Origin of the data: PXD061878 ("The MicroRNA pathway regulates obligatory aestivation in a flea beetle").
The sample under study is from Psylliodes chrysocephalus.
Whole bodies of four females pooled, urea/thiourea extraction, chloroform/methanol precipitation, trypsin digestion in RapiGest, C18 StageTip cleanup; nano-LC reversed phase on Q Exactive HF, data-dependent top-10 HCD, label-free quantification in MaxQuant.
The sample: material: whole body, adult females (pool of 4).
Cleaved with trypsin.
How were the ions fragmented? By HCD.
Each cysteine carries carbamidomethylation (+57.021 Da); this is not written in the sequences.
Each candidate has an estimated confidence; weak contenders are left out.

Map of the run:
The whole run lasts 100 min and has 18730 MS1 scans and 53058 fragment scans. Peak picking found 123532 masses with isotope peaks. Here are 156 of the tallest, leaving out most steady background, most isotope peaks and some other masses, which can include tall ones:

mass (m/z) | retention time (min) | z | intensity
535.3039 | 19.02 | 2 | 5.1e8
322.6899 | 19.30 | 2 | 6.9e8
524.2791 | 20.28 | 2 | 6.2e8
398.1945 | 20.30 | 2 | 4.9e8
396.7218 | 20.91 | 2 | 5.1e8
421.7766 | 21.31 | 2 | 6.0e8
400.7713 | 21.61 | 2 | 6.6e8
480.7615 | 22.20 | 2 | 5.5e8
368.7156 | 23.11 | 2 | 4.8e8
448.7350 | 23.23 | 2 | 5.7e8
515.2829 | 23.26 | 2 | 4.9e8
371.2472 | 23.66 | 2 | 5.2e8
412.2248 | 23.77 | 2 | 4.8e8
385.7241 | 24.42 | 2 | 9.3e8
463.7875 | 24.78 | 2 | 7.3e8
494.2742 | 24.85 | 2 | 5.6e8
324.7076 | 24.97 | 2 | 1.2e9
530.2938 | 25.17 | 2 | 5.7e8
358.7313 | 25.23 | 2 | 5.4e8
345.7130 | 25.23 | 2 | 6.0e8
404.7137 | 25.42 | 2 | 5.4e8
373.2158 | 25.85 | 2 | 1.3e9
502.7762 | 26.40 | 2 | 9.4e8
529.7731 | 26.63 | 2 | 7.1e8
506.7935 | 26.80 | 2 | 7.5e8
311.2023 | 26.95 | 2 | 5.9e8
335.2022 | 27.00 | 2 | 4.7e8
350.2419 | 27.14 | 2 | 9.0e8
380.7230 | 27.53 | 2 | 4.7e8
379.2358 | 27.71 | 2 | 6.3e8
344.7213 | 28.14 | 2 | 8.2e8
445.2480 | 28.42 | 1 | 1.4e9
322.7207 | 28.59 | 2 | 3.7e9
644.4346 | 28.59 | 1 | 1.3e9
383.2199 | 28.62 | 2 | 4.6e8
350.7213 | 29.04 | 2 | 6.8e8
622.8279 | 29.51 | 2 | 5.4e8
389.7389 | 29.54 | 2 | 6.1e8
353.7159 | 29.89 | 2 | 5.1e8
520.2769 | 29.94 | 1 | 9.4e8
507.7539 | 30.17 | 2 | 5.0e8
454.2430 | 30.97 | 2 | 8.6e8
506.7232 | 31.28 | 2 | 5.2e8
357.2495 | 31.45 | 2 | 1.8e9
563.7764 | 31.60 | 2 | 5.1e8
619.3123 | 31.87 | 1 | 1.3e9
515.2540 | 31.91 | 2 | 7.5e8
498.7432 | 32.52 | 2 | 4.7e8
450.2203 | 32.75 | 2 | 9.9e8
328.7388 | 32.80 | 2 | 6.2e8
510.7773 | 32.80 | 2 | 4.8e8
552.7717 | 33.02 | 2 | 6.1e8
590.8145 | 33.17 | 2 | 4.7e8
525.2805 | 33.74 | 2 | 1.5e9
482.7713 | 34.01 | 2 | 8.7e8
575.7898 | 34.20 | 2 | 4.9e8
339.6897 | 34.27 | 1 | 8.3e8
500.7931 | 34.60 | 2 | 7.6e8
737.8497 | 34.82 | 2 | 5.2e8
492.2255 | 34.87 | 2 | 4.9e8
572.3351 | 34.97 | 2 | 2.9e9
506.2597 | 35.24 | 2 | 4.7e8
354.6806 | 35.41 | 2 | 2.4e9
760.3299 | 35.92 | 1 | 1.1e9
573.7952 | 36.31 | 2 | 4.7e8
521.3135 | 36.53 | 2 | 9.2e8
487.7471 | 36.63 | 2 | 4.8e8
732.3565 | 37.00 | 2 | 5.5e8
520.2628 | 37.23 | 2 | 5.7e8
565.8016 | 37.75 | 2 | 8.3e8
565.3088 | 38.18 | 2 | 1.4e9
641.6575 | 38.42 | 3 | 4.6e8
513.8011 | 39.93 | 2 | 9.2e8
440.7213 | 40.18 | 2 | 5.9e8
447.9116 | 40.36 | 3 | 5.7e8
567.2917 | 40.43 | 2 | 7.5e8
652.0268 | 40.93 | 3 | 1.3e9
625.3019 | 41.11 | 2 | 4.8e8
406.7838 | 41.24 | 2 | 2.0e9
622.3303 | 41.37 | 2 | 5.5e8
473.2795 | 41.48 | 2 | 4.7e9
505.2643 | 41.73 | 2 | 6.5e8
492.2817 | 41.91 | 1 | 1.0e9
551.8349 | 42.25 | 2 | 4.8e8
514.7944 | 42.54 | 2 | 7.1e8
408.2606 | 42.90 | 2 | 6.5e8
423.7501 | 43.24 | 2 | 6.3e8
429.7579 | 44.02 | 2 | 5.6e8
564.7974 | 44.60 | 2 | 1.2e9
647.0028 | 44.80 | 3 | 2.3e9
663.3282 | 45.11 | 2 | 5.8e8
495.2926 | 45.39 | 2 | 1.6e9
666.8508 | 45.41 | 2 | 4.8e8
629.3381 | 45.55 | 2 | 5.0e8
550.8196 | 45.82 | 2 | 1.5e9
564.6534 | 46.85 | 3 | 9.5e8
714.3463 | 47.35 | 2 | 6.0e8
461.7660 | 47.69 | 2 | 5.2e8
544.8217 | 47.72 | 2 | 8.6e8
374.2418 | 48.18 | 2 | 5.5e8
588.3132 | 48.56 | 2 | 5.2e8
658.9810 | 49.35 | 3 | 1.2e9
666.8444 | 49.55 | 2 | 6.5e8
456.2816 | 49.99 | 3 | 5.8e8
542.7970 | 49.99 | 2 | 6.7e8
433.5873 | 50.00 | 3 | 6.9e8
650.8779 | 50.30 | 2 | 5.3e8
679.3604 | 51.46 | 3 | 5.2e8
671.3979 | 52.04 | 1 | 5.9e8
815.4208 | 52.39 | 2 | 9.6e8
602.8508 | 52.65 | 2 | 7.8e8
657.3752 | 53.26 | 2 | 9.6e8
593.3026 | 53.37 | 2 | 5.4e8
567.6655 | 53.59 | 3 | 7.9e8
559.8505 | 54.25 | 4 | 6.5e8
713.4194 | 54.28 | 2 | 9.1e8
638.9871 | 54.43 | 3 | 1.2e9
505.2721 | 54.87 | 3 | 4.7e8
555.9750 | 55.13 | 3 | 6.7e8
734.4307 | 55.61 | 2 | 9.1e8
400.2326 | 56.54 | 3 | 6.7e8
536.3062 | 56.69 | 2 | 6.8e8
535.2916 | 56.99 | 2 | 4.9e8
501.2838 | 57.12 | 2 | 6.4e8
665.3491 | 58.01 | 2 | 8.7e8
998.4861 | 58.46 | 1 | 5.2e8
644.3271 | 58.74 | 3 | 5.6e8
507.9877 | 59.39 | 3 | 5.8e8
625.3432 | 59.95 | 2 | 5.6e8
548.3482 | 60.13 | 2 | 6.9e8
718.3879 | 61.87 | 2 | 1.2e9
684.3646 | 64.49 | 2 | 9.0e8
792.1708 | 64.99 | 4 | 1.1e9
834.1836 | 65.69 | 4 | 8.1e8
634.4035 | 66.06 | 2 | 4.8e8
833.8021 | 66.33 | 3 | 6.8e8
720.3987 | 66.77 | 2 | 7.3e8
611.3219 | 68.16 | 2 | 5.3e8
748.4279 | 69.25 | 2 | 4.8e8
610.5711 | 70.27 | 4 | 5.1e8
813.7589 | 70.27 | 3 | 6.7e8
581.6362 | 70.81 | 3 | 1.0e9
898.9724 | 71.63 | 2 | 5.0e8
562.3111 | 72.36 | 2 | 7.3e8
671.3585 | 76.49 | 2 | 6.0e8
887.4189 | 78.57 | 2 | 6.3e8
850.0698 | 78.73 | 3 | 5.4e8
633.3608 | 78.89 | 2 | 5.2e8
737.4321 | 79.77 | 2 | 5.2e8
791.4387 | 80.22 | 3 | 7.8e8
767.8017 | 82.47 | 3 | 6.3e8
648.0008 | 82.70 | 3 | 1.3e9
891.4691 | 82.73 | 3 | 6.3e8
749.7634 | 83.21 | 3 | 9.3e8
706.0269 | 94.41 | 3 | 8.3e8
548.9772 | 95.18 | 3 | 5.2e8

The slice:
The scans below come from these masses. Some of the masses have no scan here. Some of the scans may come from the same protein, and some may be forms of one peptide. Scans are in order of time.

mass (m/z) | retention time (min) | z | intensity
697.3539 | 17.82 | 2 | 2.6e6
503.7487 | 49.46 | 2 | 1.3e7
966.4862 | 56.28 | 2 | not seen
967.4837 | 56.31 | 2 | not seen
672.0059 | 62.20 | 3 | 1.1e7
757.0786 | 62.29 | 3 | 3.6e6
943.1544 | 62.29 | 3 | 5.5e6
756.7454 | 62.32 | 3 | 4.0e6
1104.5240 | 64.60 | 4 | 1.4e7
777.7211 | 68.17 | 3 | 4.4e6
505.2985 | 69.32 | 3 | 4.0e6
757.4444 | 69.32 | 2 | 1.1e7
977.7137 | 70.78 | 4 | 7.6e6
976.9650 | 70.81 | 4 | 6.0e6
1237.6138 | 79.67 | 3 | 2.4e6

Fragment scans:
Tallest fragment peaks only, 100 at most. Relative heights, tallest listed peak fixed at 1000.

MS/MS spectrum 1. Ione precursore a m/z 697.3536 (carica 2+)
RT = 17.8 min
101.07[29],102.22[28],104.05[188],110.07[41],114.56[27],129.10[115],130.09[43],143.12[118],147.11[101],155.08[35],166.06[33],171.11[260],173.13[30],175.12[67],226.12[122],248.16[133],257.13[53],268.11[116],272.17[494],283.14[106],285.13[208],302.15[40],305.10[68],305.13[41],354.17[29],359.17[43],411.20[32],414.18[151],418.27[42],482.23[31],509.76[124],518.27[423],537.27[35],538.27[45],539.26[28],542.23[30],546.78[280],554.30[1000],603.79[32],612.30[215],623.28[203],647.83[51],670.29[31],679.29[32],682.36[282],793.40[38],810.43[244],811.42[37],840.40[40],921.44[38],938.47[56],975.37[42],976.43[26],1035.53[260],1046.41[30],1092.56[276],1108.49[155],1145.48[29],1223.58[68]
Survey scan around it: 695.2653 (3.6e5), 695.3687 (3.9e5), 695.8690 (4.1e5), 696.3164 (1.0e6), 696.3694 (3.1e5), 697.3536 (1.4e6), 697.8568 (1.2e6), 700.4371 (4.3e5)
Top hit: VAMGPQQQPGQPR [almost certain, 99%]
From: Protein transport protein SEC23 (PSYICH_LOCUS8254, A0A9P0CWT3)
Matched peaks: y5 554.30; y2 272.17; y9^2+ 518.27; y6 682.36; y10^2+ 546.78; y10 1092.56; b2 171.11; y9 1035.53; y7 810.43; y11^2+ 612.30; Imm-M 104.05; MGPQ internal 414.18; y9-NH3^2+ 509.76; PQ internal 226.12; a2 143.12; GPQ internal 283.14; y11 1223.58; y1 175.12; y8 938.47; y12^2+ 647.83; y10-NH3^2+ 538.27; b4 359.17; b8 840.40; b3 302.15; y8-NH3 921.44; y7-NH3 793.40; GP internal 155.08; GPQQ internal 411.20; y11-NH3^2+ 603.79; PQQQ internal 482.23; Imm-Q 101.07

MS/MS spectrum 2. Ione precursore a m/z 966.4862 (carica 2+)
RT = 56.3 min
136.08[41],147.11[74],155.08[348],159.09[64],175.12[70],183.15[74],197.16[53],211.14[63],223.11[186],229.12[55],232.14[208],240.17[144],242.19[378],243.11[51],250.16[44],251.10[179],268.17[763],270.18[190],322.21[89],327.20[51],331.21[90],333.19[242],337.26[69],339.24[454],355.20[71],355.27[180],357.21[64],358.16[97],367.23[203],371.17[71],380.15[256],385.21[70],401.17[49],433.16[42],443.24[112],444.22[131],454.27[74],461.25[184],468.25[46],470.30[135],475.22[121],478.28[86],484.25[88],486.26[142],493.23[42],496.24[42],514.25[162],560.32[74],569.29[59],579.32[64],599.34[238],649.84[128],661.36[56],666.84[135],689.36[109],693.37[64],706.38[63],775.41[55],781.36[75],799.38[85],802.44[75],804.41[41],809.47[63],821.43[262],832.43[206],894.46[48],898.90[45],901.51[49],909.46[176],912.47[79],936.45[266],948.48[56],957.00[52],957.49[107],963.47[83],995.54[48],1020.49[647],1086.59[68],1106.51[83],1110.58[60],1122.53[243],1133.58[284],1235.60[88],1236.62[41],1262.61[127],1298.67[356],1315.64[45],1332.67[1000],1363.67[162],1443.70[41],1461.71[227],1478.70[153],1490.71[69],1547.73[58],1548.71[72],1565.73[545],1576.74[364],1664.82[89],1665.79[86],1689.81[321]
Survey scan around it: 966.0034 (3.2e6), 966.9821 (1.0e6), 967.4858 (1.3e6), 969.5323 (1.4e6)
Top hit: GPLVSDTEIGMGNTVQWK [highly likely, 90%]
From: Protein transport protein SEC23 (PSYICH_LOCUS8254, A0A9P0CWT3)
Matched peaks: b3 268.17; y9 1020.49; y14 1565.73; a4 339.24; b2 155.08; y10 1133.58; y2 333.19; y7 832.43; b4 367.23; y3 461.25; y12 1363.67; y13 1478.70; a3 240.17; y3-NH3 444.22; y11 1262.61; y3-H2O 443.24; b8 799.38; y8 963.47; b9 912.47; b8-H2O 781.36; y4 560.32; y1 147.11; b5 454.27; y14-NH3 1548.71; Imm-W 159.09; b6 569.29; y14-H2O 1547.73; y5 661.36; y6 775.41; b9-H2O 894.46; b3-H2O 250.16; SDTE internal 433.16

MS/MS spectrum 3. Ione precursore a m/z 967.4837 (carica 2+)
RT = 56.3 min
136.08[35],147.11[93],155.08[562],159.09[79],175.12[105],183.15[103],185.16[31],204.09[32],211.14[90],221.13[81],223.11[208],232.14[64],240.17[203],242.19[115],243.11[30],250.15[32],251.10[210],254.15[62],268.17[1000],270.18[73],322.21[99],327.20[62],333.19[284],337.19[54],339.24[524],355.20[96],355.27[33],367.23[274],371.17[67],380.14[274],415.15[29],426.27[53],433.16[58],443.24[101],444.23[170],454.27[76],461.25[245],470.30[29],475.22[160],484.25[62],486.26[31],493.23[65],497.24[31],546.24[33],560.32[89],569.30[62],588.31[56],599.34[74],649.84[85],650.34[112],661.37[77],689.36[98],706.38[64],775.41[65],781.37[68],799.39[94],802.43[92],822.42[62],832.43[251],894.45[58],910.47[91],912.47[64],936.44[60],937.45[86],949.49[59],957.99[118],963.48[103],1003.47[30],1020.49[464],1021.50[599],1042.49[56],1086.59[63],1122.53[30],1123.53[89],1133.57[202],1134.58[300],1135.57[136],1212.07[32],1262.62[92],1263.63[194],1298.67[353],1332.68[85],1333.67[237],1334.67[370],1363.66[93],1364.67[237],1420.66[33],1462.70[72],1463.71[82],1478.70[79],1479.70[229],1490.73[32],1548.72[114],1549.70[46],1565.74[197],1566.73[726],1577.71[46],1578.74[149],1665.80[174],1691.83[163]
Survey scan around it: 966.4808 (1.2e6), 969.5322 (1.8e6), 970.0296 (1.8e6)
Top hit: GPLVSDTEIGMGNTVQWK with an M+2 precursor [almost certain, 99%]
From: Protein transport protein SEC23 (PSYICH_LOCUS8254, A0A9P0CWT3)
Matched peaks: b3 268.17; y14 iso1 1566.73; y9 iso1 1021.50; b2 155.08; a4 339.24; y9 1020.49; y10 iso1 1134.58; y2 333.19; b4 367.23; y7 832.43; y3 461.25; y12 iso1 1364.67; y13 iso1 1479.70; a3 240.17; y10 1133.57; y14 1565.74; y11 iso1 1263.63; y3-NH3 444.23; y8 963.48; y3-H2O 443.24; b8 799.39; y1 147.11; y12 1363.66; y11 1262.62; y4 560.32; Imm-W 159.09; y13 1478.70; y5 661.37; b5 454.27; b8-H2O 781.37; y6 775.41; b9 912.47; b6 569.30; b9-H2O 894.45; SDTE internal 433.16; a5 426.27; b3-H2O 250.15; y9-NH3 1003.47

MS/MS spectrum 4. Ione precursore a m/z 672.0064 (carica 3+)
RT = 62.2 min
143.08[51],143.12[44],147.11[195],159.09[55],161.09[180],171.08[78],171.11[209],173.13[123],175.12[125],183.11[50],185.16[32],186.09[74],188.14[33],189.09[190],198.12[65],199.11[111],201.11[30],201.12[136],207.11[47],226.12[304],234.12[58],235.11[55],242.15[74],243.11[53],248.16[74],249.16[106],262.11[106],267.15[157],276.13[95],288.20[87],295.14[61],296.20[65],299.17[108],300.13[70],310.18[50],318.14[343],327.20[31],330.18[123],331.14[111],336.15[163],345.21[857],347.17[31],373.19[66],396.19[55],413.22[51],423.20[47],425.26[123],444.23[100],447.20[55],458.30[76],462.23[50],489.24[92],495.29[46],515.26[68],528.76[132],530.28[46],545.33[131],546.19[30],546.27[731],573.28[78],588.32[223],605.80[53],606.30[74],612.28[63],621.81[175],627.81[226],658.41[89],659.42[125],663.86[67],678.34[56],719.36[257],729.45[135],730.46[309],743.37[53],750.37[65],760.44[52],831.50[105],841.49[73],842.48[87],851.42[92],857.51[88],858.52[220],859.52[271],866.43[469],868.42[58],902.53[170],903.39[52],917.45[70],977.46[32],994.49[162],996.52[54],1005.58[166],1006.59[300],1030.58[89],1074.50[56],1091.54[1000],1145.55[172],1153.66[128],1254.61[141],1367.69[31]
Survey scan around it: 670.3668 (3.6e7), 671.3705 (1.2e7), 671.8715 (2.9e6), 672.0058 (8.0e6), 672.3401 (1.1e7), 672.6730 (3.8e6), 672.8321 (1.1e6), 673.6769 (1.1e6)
Top hit: LGQNFSLYPQFMYHLR [almost certain, 99%]
From: Protein transport protein SEC23 (PSYICH_LOCUS8254, A0A9P0CWT3)
Matched peaks: y8 1091.54; y8^2+ 546.27; y6 866.43; y5 719.36; y9^2+ 627.81; y4 588.32; b2 171.11; y7 994.49; y9 1254.61; y1 175.12; y3 425.26; b3 299.17; y7-NH3^2+ 489.24; y2 288.20; GQN internal 300.13; PQF internal 373.19; GQNF internal 447.20; b4-NH3 396.19; b7-NH3 743.37; a2 143.12; y7-NH3 977.46; y10 1367.69

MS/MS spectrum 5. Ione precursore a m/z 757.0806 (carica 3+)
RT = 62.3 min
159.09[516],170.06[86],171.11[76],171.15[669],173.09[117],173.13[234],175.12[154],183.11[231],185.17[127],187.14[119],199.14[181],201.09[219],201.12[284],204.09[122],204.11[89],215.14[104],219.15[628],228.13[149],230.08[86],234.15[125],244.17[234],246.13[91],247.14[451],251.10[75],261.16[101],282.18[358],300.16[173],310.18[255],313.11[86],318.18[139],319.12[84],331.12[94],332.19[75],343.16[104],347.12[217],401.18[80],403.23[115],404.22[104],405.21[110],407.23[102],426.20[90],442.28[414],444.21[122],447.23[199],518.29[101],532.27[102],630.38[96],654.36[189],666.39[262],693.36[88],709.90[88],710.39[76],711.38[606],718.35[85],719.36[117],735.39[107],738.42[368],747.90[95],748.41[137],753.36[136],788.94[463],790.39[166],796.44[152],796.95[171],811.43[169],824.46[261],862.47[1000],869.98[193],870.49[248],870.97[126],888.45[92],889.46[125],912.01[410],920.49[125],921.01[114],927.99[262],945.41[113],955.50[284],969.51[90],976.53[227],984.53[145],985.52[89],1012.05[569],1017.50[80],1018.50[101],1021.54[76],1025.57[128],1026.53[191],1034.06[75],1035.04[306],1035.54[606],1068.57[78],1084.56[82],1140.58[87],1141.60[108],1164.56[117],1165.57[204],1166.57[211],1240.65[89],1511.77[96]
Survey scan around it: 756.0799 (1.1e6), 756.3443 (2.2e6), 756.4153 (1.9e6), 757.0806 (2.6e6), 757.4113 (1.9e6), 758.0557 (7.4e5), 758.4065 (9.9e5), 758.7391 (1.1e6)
Top hit: VVDNTFTSVVRPFGPVIEYK with an M+2 precursor [less likely, 35%]
From: Carboxylic ester hydrolase (PSYICH_LOCUS2569, A0A9P0G972), if the peptide is right
Matched peaks: a2 171.15; y18^2+ iso1 1035.54; y16-NH3^2+ 912.01; y18^2+ 1035.04; y2 310.18; y15^2+ iso1 870.49; y15^2+ 869.98; y18-NH3^2+ 1026.53; b2 199.14; y14^2+ iso1 796.95; y14^2+ 796.44; y16^2+ 920.49; y7^2+ 403.23; y19^2+ 1084.56

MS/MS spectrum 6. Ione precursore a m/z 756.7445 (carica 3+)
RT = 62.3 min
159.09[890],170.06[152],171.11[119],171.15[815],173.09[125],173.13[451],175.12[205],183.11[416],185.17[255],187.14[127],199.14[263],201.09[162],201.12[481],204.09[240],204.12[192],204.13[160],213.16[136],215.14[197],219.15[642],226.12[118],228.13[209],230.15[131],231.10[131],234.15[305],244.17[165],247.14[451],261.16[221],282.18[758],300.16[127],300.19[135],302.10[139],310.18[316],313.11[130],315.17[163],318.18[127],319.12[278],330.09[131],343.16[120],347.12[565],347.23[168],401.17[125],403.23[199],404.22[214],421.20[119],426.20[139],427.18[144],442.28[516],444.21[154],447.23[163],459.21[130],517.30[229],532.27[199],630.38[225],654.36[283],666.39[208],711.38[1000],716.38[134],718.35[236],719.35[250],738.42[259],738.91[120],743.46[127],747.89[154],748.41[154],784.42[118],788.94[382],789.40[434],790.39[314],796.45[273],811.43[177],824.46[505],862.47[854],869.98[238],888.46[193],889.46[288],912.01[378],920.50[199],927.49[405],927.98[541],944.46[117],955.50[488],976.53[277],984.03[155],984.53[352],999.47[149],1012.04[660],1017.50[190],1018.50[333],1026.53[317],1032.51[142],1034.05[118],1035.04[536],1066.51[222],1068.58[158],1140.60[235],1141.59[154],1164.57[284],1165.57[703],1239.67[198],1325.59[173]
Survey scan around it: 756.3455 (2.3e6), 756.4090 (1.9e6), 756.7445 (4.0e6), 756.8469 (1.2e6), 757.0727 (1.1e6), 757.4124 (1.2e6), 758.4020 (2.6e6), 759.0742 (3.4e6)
Top hit: VVDNTFTSVVRPFGPVIEYK with an M+1 precursor [more likely than not, 70%]
From: Carboxylic ester hydrolase (PSYICH_LOCUS2569, A0A9P0G972), if the peptide is right
Matched peaks: a2 171.15; y18^2+ 1035.04; y16-NH3^2+ 912.01; y18-NH3^2+ 1026.53; y2 310.18; y14^2+ 796.45; b2 199.14; y15^2+ 869.98; y16^2+ 920.50; y7^2+ 403.23; y6 748.41; y3-H2O 421.20

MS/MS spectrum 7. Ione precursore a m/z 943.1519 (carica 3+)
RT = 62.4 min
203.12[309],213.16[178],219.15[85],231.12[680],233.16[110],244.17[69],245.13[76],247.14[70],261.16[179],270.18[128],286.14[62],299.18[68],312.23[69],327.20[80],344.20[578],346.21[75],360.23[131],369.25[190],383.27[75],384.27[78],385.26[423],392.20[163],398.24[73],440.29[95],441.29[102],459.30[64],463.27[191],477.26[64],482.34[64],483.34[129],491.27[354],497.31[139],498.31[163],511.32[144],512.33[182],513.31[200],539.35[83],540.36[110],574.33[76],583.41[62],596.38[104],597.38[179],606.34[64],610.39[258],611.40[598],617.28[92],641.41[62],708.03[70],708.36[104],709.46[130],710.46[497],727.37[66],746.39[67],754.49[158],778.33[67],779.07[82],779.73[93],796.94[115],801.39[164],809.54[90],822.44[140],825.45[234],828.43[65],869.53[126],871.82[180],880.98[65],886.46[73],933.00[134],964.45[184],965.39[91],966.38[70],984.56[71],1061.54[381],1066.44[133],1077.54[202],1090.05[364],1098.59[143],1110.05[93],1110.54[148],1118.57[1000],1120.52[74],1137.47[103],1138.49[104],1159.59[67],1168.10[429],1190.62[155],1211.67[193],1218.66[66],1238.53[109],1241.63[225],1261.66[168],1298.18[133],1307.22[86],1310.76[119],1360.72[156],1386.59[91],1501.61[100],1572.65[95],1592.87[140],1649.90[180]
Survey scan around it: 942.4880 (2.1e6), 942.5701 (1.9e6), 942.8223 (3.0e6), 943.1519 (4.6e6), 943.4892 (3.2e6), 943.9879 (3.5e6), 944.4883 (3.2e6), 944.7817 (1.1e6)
Top hit: VMLFVGGPCSQGPGQVLNDDLKQPIR with an M+2 precursor [almost certain, 99%]
From: Protein transport protein SEC23 (PSYICH_LOCUS8254, A0A9P0CWT3)
Matched peaks: y21^2+ 1118.57; b2 231.12; b3 344.20; y22^2+ 1168.10; y3 385.26; y19^2+ 1061.54; y20^2+ 1090.05; b4 491.27; a2 203.12; y15^2+ 825.45; y23^2+ 1241.63; y4 513.31; y10 1211.67; a4 463.27; y15 1649.90; LF internal 261.16; VL internal 213.16; MLF internal 392.20; y6 754.49; y9 1098.59; y14 1592.87; y17^2+ 933.00; y24^2+ 1298.18; LFV internal 360.23; y7 869.53; y11 1310.76; y14^2+ 796.94; LF-CO internal 233.16; y21-NH3^2+ 1110.05; FV-CO internal 219.15; VLN internal 327.20; ML internal 245.13; GQVL internal 398.24; y8 984.56; FV internal 247.14; y22-NH3^2+ 1159.59; y16-NH3^2+ 880.98; y10^2+ 606.34; y5 641.41

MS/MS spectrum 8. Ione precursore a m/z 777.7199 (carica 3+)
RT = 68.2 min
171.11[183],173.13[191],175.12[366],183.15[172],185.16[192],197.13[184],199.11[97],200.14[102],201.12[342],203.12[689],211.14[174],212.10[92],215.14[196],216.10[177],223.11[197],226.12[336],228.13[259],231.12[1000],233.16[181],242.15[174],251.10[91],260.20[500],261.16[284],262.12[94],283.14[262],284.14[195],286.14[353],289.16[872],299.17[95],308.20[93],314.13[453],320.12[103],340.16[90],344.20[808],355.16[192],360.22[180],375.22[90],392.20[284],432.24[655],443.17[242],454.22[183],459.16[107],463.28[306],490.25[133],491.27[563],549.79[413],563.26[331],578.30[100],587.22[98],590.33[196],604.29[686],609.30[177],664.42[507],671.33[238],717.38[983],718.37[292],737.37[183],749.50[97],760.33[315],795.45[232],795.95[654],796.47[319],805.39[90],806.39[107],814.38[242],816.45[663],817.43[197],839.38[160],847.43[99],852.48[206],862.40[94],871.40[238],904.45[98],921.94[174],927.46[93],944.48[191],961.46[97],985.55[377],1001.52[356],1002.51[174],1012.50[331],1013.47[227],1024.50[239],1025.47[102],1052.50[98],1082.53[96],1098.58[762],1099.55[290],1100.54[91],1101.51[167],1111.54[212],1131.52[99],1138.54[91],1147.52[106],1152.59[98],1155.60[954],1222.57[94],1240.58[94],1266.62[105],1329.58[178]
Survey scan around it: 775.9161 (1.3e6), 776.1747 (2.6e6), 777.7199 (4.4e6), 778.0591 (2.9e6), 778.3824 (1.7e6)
Top hit: VMLFVGGPCSQGPGQVLNDDLK [almost certain, 99%]
From: Protein transport protein SEC23 (PSYICH_LOCUS8254, A0A9P0CWT3)
Matched peaks: b2 231.12; y6 717.38; y11 1155.60; b3 344.20; y10 1098.58; a2 203.12; y5 604.29; y7 816.45; b4 491.27; y2 260.20; y10^2+ 549.79; y9 1001.52; a4 463.28; y15^2+ 814.38; y17^2+ 871.40; b5 590.33; y4 490.25; y12-NH3 1266.62; y11^2+ 578.30; b9 961.46; y17-H2O^2+ 862.40; GGP internal 212.10; y15-H2O^2+ 805.39; y3 375.22

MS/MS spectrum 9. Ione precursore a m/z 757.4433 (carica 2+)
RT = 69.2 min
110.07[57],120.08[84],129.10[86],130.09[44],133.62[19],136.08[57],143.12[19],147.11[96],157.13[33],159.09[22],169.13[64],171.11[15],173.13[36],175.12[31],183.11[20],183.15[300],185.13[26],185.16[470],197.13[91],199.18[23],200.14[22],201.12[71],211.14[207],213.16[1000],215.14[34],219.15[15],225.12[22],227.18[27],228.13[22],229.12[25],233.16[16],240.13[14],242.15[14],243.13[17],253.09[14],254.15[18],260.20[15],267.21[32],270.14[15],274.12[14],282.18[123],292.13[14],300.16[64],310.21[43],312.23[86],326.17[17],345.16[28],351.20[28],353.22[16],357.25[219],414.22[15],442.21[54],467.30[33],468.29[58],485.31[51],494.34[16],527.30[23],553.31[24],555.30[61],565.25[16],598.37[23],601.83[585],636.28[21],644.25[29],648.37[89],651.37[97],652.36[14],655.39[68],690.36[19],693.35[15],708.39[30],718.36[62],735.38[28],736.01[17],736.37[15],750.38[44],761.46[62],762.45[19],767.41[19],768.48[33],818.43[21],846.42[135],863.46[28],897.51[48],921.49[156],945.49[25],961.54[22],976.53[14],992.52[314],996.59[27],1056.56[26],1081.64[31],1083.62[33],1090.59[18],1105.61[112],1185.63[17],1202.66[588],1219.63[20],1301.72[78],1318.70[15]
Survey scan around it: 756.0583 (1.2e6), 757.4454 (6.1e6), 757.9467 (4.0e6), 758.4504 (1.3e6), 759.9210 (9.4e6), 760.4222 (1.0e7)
Top hit: LVVPLACLYQPIK [almost certain, 99%]
From: Protein transport protein SEC23 (PSYICH_LOCUS8254, A0A9P0CWT3)
Matched peaks: b2 213.16; y10 1202.66; y10^2+ 601.83; a2 185.16; y8 992.52; PL-CO internal 183.15; y3 357.25; PL internal 211.14; y7 921.49; PLA internal 282.18; y9 1105.61; y11^2+ 651.37; y1 147.11; VP internal 197.13; y5 648.37; y1-H2O 129.10; b3 312.23; y11 1301.72; VP-CO internal 169.13; y6 761.46; PLACLY internal 718.36; PLACL internal 555.30; Imm-Y 136.08; PLAC internal 442.21; y4 485.31; y1-NH3 130.09; VPL internal 310.21; LA-CO internal 157.13; LAC internal 345.16; LA internal 185.13; y10-NH3 1185.63; y2 260.20; YQ internal 292.13; CL internal 274.12

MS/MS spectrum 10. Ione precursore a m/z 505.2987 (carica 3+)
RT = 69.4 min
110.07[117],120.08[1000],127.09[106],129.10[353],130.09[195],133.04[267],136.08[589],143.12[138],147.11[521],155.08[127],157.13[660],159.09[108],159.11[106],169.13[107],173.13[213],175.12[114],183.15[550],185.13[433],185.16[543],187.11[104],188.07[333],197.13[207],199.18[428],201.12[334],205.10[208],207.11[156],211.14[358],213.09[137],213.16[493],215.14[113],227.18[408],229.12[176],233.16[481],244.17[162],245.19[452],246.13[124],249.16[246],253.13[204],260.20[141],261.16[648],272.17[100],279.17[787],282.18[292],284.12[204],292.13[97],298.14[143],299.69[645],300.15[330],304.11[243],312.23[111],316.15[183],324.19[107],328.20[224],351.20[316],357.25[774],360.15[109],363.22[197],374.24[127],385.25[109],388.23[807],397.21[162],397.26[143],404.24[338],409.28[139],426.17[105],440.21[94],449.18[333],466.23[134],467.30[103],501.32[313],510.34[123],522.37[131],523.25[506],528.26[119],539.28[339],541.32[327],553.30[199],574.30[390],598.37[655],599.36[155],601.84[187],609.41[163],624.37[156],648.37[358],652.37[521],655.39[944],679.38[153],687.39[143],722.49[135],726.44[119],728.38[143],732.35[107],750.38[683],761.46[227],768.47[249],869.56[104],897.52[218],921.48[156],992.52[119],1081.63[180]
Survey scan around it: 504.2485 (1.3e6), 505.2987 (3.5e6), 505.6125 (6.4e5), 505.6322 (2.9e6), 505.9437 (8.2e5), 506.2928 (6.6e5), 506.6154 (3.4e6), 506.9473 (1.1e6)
Same neutral mass as scan 9, in a different charge state and at about the same time. The peaks in common include scan 9's y1, y2, y3, y5, y6, y7, y8 and y10^2+.
Top hit: LVVPLACLYQPIK [almost certain, 99%]
From: Protein transport protein SEC23 (PSYICH_LOCUS8254, A0A9P0CWT3)
Matched peaks: y3 357.25; Imm-Y 136.08; a2 185.16; y1 147.11; b2 213.16; y5 648.37; y1-H2O 129.10; Imm-C(cam) 133.04; y6 761.46; y9^2+ 553.30; y1-NH3 130.09; y10^2+ 601.84; y7 921.48; y2 260.20; b4 409.28; b5 522.37; y8 992.52; b3 312.23; y4-H2O 467.30
Probably mixed in: LSSFPDFLVIHLK/3 at m/z 505.96, with b2 201.12; y3 397.26; y4 510.34; y5 609.41; y6 722.49; y7 869.56

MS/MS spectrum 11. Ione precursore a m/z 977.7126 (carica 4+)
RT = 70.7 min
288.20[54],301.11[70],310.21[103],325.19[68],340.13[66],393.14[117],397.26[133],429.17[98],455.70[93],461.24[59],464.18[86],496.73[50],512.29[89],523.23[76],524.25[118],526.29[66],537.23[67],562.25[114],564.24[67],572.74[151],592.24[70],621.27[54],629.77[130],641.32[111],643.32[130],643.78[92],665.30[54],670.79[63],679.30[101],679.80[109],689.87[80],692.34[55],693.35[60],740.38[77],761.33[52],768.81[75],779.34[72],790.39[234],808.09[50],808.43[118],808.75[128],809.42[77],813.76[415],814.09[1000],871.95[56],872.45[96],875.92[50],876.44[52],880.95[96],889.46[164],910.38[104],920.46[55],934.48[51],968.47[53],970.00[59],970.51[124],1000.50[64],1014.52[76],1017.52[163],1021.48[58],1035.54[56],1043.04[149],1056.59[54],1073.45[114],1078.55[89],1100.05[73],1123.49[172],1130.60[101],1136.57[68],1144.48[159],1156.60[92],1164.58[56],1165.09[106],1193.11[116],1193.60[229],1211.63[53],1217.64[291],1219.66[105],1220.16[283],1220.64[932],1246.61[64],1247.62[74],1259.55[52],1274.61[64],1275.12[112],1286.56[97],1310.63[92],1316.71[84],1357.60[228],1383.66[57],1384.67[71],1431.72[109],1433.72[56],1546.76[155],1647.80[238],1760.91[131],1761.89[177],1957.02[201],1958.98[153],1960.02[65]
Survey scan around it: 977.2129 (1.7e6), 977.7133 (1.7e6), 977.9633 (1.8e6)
Top hit: VNPSQTHNNMYAYGGDAGAPVLTDDVSLQVFMDHLK with an M+3 precursor [almost certain, 99%]
From: Protein transport protein SEC23 (PSYICH_LOCUS8254, A0A9P0CWT3)
Matched peaks: y10 1217.64; y14 1647.80; y6 790.39; b12 1357.60; y17 1957.02; b10 1123.49; y7 889.46; y8 1017.52; y13 1546.76; y19^2+ 1043.04; y3 397.26; y15 1760.91; y5 643.32; y17-NH3^2+ 970.51; YGGD internal 393.14; y23^2+ 1193.11; b10^2+ 562.25; y12 1431.72; b12^2+ iso1 679.80; y22^2+ iso1 1165.09; PVL internal 310.21; b12^2+ 679.30; y9 1130.60; b11 1286.56; y15^2+ 880.95; y7-NH3 872.45; b11^2+ 643.78; y20^2+ 1078.55; y4 512.29; y11 1316.71; y18^2+ 1014.52; GGDA internal 301.11; GAPV internal 325.19; PVLTD internal 526.29; y8-NH3 1000.50; y24^2+ 1274.61; b12-NH3^2+ 670.79; y17-H2O^2+ 970.00; y22^2+ 1164.58; y15-H2O^2+ 871.95; PSQTHN internal 665.30; b9^2+ 496.73

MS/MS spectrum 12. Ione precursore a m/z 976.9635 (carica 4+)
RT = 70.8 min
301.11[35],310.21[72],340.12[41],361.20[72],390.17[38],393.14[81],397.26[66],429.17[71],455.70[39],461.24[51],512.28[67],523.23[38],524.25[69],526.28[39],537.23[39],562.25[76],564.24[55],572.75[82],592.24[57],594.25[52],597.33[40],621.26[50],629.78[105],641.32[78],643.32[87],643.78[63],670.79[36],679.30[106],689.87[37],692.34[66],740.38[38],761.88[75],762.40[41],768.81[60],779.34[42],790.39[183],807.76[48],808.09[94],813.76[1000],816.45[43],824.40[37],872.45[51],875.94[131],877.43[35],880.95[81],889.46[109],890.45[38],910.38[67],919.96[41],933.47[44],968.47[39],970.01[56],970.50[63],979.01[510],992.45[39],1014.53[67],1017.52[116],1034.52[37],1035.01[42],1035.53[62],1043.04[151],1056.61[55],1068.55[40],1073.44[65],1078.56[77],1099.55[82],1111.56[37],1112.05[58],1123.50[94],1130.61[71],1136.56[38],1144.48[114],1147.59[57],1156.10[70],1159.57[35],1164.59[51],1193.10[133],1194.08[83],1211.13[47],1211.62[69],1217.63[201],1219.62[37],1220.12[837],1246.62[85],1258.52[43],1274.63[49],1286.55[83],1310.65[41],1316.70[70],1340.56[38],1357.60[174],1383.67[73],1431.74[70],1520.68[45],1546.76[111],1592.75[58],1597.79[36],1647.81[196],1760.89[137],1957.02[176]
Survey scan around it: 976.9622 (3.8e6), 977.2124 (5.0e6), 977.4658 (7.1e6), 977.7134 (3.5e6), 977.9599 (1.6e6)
Top hit: VNPSQTHNNMYAYGGDAGAPVLTDDVSLQVFMDHLK [almost certain, 99%]
From: Protein transport protein SEC23 (PSYICH_LOCUS8254, A0A9P0CWT3)
Matched peaks: y17^2+ 979.01; y10 1217.63; y14 1647.81; y6 790.39; y17 1957.02; b12 1357.60; y19^2+ 1043.04; y15 1760.89; y23^2+ 1193.10; y8 1017.52; y13 1546.76; y7 889.46; b12^2+ 679.30; b10 1123.50; y5 643.32; b11 1286.55; y15^2+ 880.95; YGGD internal 393.14; PVLTDD internal 641.32; y20^2+ 1078.56; b10^2+ 562.25; PVL internal 310.21; y9 1130.61; y12 1431.74; y11 1316.70; y4 512.28; y18^2+ 1014.53; y3 397.26; b11^2+ 643.78; y17-NH3^2+ 970.50; y17-H2O^2+ 970.01; y22^2+ 1164.59; y24^2+ 1274.63; PVLTD internal 526.28; b9 992.45; b12-NH3 1340.56; y19-NH3^2+ 1034.52; y14^2+ 824.40; b12-NH3^2+ 670.79; GGDA internal 301.11

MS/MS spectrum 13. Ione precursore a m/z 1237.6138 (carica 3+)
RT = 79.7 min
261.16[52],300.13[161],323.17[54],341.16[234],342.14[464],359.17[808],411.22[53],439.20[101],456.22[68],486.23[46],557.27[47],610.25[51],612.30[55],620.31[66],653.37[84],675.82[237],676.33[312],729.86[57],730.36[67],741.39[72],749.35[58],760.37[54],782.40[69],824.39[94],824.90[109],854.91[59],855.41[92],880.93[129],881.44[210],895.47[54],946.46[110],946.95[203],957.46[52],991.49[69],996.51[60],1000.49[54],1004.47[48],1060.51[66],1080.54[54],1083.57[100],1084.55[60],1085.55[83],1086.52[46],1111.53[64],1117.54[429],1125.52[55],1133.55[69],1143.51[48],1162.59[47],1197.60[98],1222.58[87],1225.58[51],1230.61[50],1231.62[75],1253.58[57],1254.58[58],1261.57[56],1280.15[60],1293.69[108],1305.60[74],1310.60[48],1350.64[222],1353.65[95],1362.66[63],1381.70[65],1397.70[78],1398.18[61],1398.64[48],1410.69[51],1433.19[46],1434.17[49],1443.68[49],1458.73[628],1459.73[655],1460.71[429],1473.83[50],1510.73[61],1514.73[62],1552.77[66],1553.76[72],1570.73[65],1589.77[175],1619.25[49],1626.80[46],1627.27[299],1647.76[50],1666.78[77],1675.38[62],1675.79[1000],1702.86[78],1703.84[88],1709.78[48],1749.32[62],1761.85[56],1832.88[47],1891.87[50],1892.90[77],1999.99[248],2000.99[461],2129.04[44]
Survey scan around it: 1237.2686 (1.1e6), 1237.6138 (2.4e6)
Top hit: NPFPPQYAAISEQHQ[Deamidated]PAELMPMFSTIEYTITR with an M+2 precursor [highly likely, 85%]
From: Protein transport protein SEC23 (PSYICH_LOCUS8254, A0A9P0CWT3)
Matched peaks: y29^2+ 1675.79; b3 359.17; y12 iso1 1459.73; y12 1458.73; b3-NH3 342.14; y17 iso1 2000.99; b20-NH3^2+ 1117.54; y28^2+ 1627.27; y17 1999.99; b3-H2O 341.16; y13 1589.77; b4-NH3 439.20; y9 1083.57; y23-NH3^2+ 1353.65; b15^2+ 855.41; y5 653.37; y24^2+ 1397.70; y14 1702.86; y29-H2O^2+ 1666.78; y10 iso1 1231.62; y22^2+ 1305.60; y17-H2O^2+ 991.49; y19^2+ 1133.55; y6 782.40; b4 456.22; y12^2+ iso1 730.36; b19^2+ 1060.51; y30^2+ 1749.32; y26^2+ 1514.73; y21-NH3^2+ 1253.58; y12^2+ 729.86; y17^2+ 1000.49; PPQ internal 323.17; y10 1230.61; b13 1443.68; b15 1709.78; b25-H2O^2+ 1398.64; PPQYA internal 557.27; PPQY internal 486.23; y25^2+ 1433.19; y18 2129.04

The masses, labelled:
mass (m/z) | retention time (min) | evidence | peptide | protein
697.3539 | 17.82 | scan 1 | VAMGPQQQPGQPR | Protein transport protein SEC23 (A0A9P0CWT3)
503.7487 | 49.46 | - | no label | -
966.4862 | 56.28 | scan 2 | GPLVSDTEIGMGNTVQWK | Protein transport protein SEC23 (A0A9P0CWT3)
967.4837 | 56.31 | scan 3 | GPLVSDTEIGMGNTVQWK with an M+2 precursor | Protein transport protein SEC23 (A0A9P0CWT3)
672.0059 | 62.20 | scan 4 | LGQNFSLYPQFMYHLR | Protein transport protein SEC23 (A0A9P0CWT3)
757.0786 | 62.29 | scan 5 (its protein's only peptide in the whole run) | VVDNTFTSVVRPFGPVIEYK with an M+2 precursor (only a guess) | Carboxylic ester hydrolase (A0A9P0G972), if the peptide is right (rests on one peptide)
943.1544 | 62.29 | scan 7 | VMLFVGGPCSQGPGQVLNDDLKQPIR with an M+2 precursor | Protein transport protein SEC23 (A0A9P0CWT3)
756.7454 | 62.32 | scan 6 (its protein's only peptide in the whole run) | VVDNTFTSVVRPFGPVIEYK with an M+1 precursor (uncertain) | Carboxylic ester hydrolase (A0A9P0G972), if the peptide is right (rests on one peptide)
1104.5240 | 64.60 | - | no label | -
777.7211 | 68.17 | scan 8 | VMLFVGGPCSQGPGQVLNDDLK | Protein transport protein SEC23 (A0A9P0CWT3)
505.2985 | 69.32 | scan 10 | LVVPLACLYQPIK | Protein transport protein SEC23 (A0A9P0CWT3)
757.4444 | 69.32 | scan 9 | LVVPLACLYQPIK | Protein transport protein SEC23 (A0A9P0CWT3)
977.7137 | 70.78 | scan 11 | VNPSQTHNNMYAYGGDAGAPVLTDDVSLQVFMDHLK with an M+3 precursor | Protein transport protein SEC23 (A0A9P0CWT3)
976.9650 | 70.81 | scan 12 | VNPSQTHNNMYAYGGDAGAPVLTDDVSLQVFMDHLK | Protein transport protein SEC23 (A0A9P0CWT3)
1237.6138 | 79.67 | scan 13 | NPFPPQYAAISEQHQ[Deamidated]PAELMPMFSTIEYTITR with an M+2 precursor | Protein transport protein SEC23 (A0A9P0CWT3)

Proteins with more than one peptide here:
- Scans 1, 2, 3, 4, 7, 8, 9, 10, 11, 12 and 13: 8 peptides of Protein transport protein SEC23 (PSYICH_LOCUS8254, A0A9P0CWT3). These scans cover residues 34-46, 92-123, 209-221, 293-318, 437-454, 577-592 and 729-764 of its 772 residues.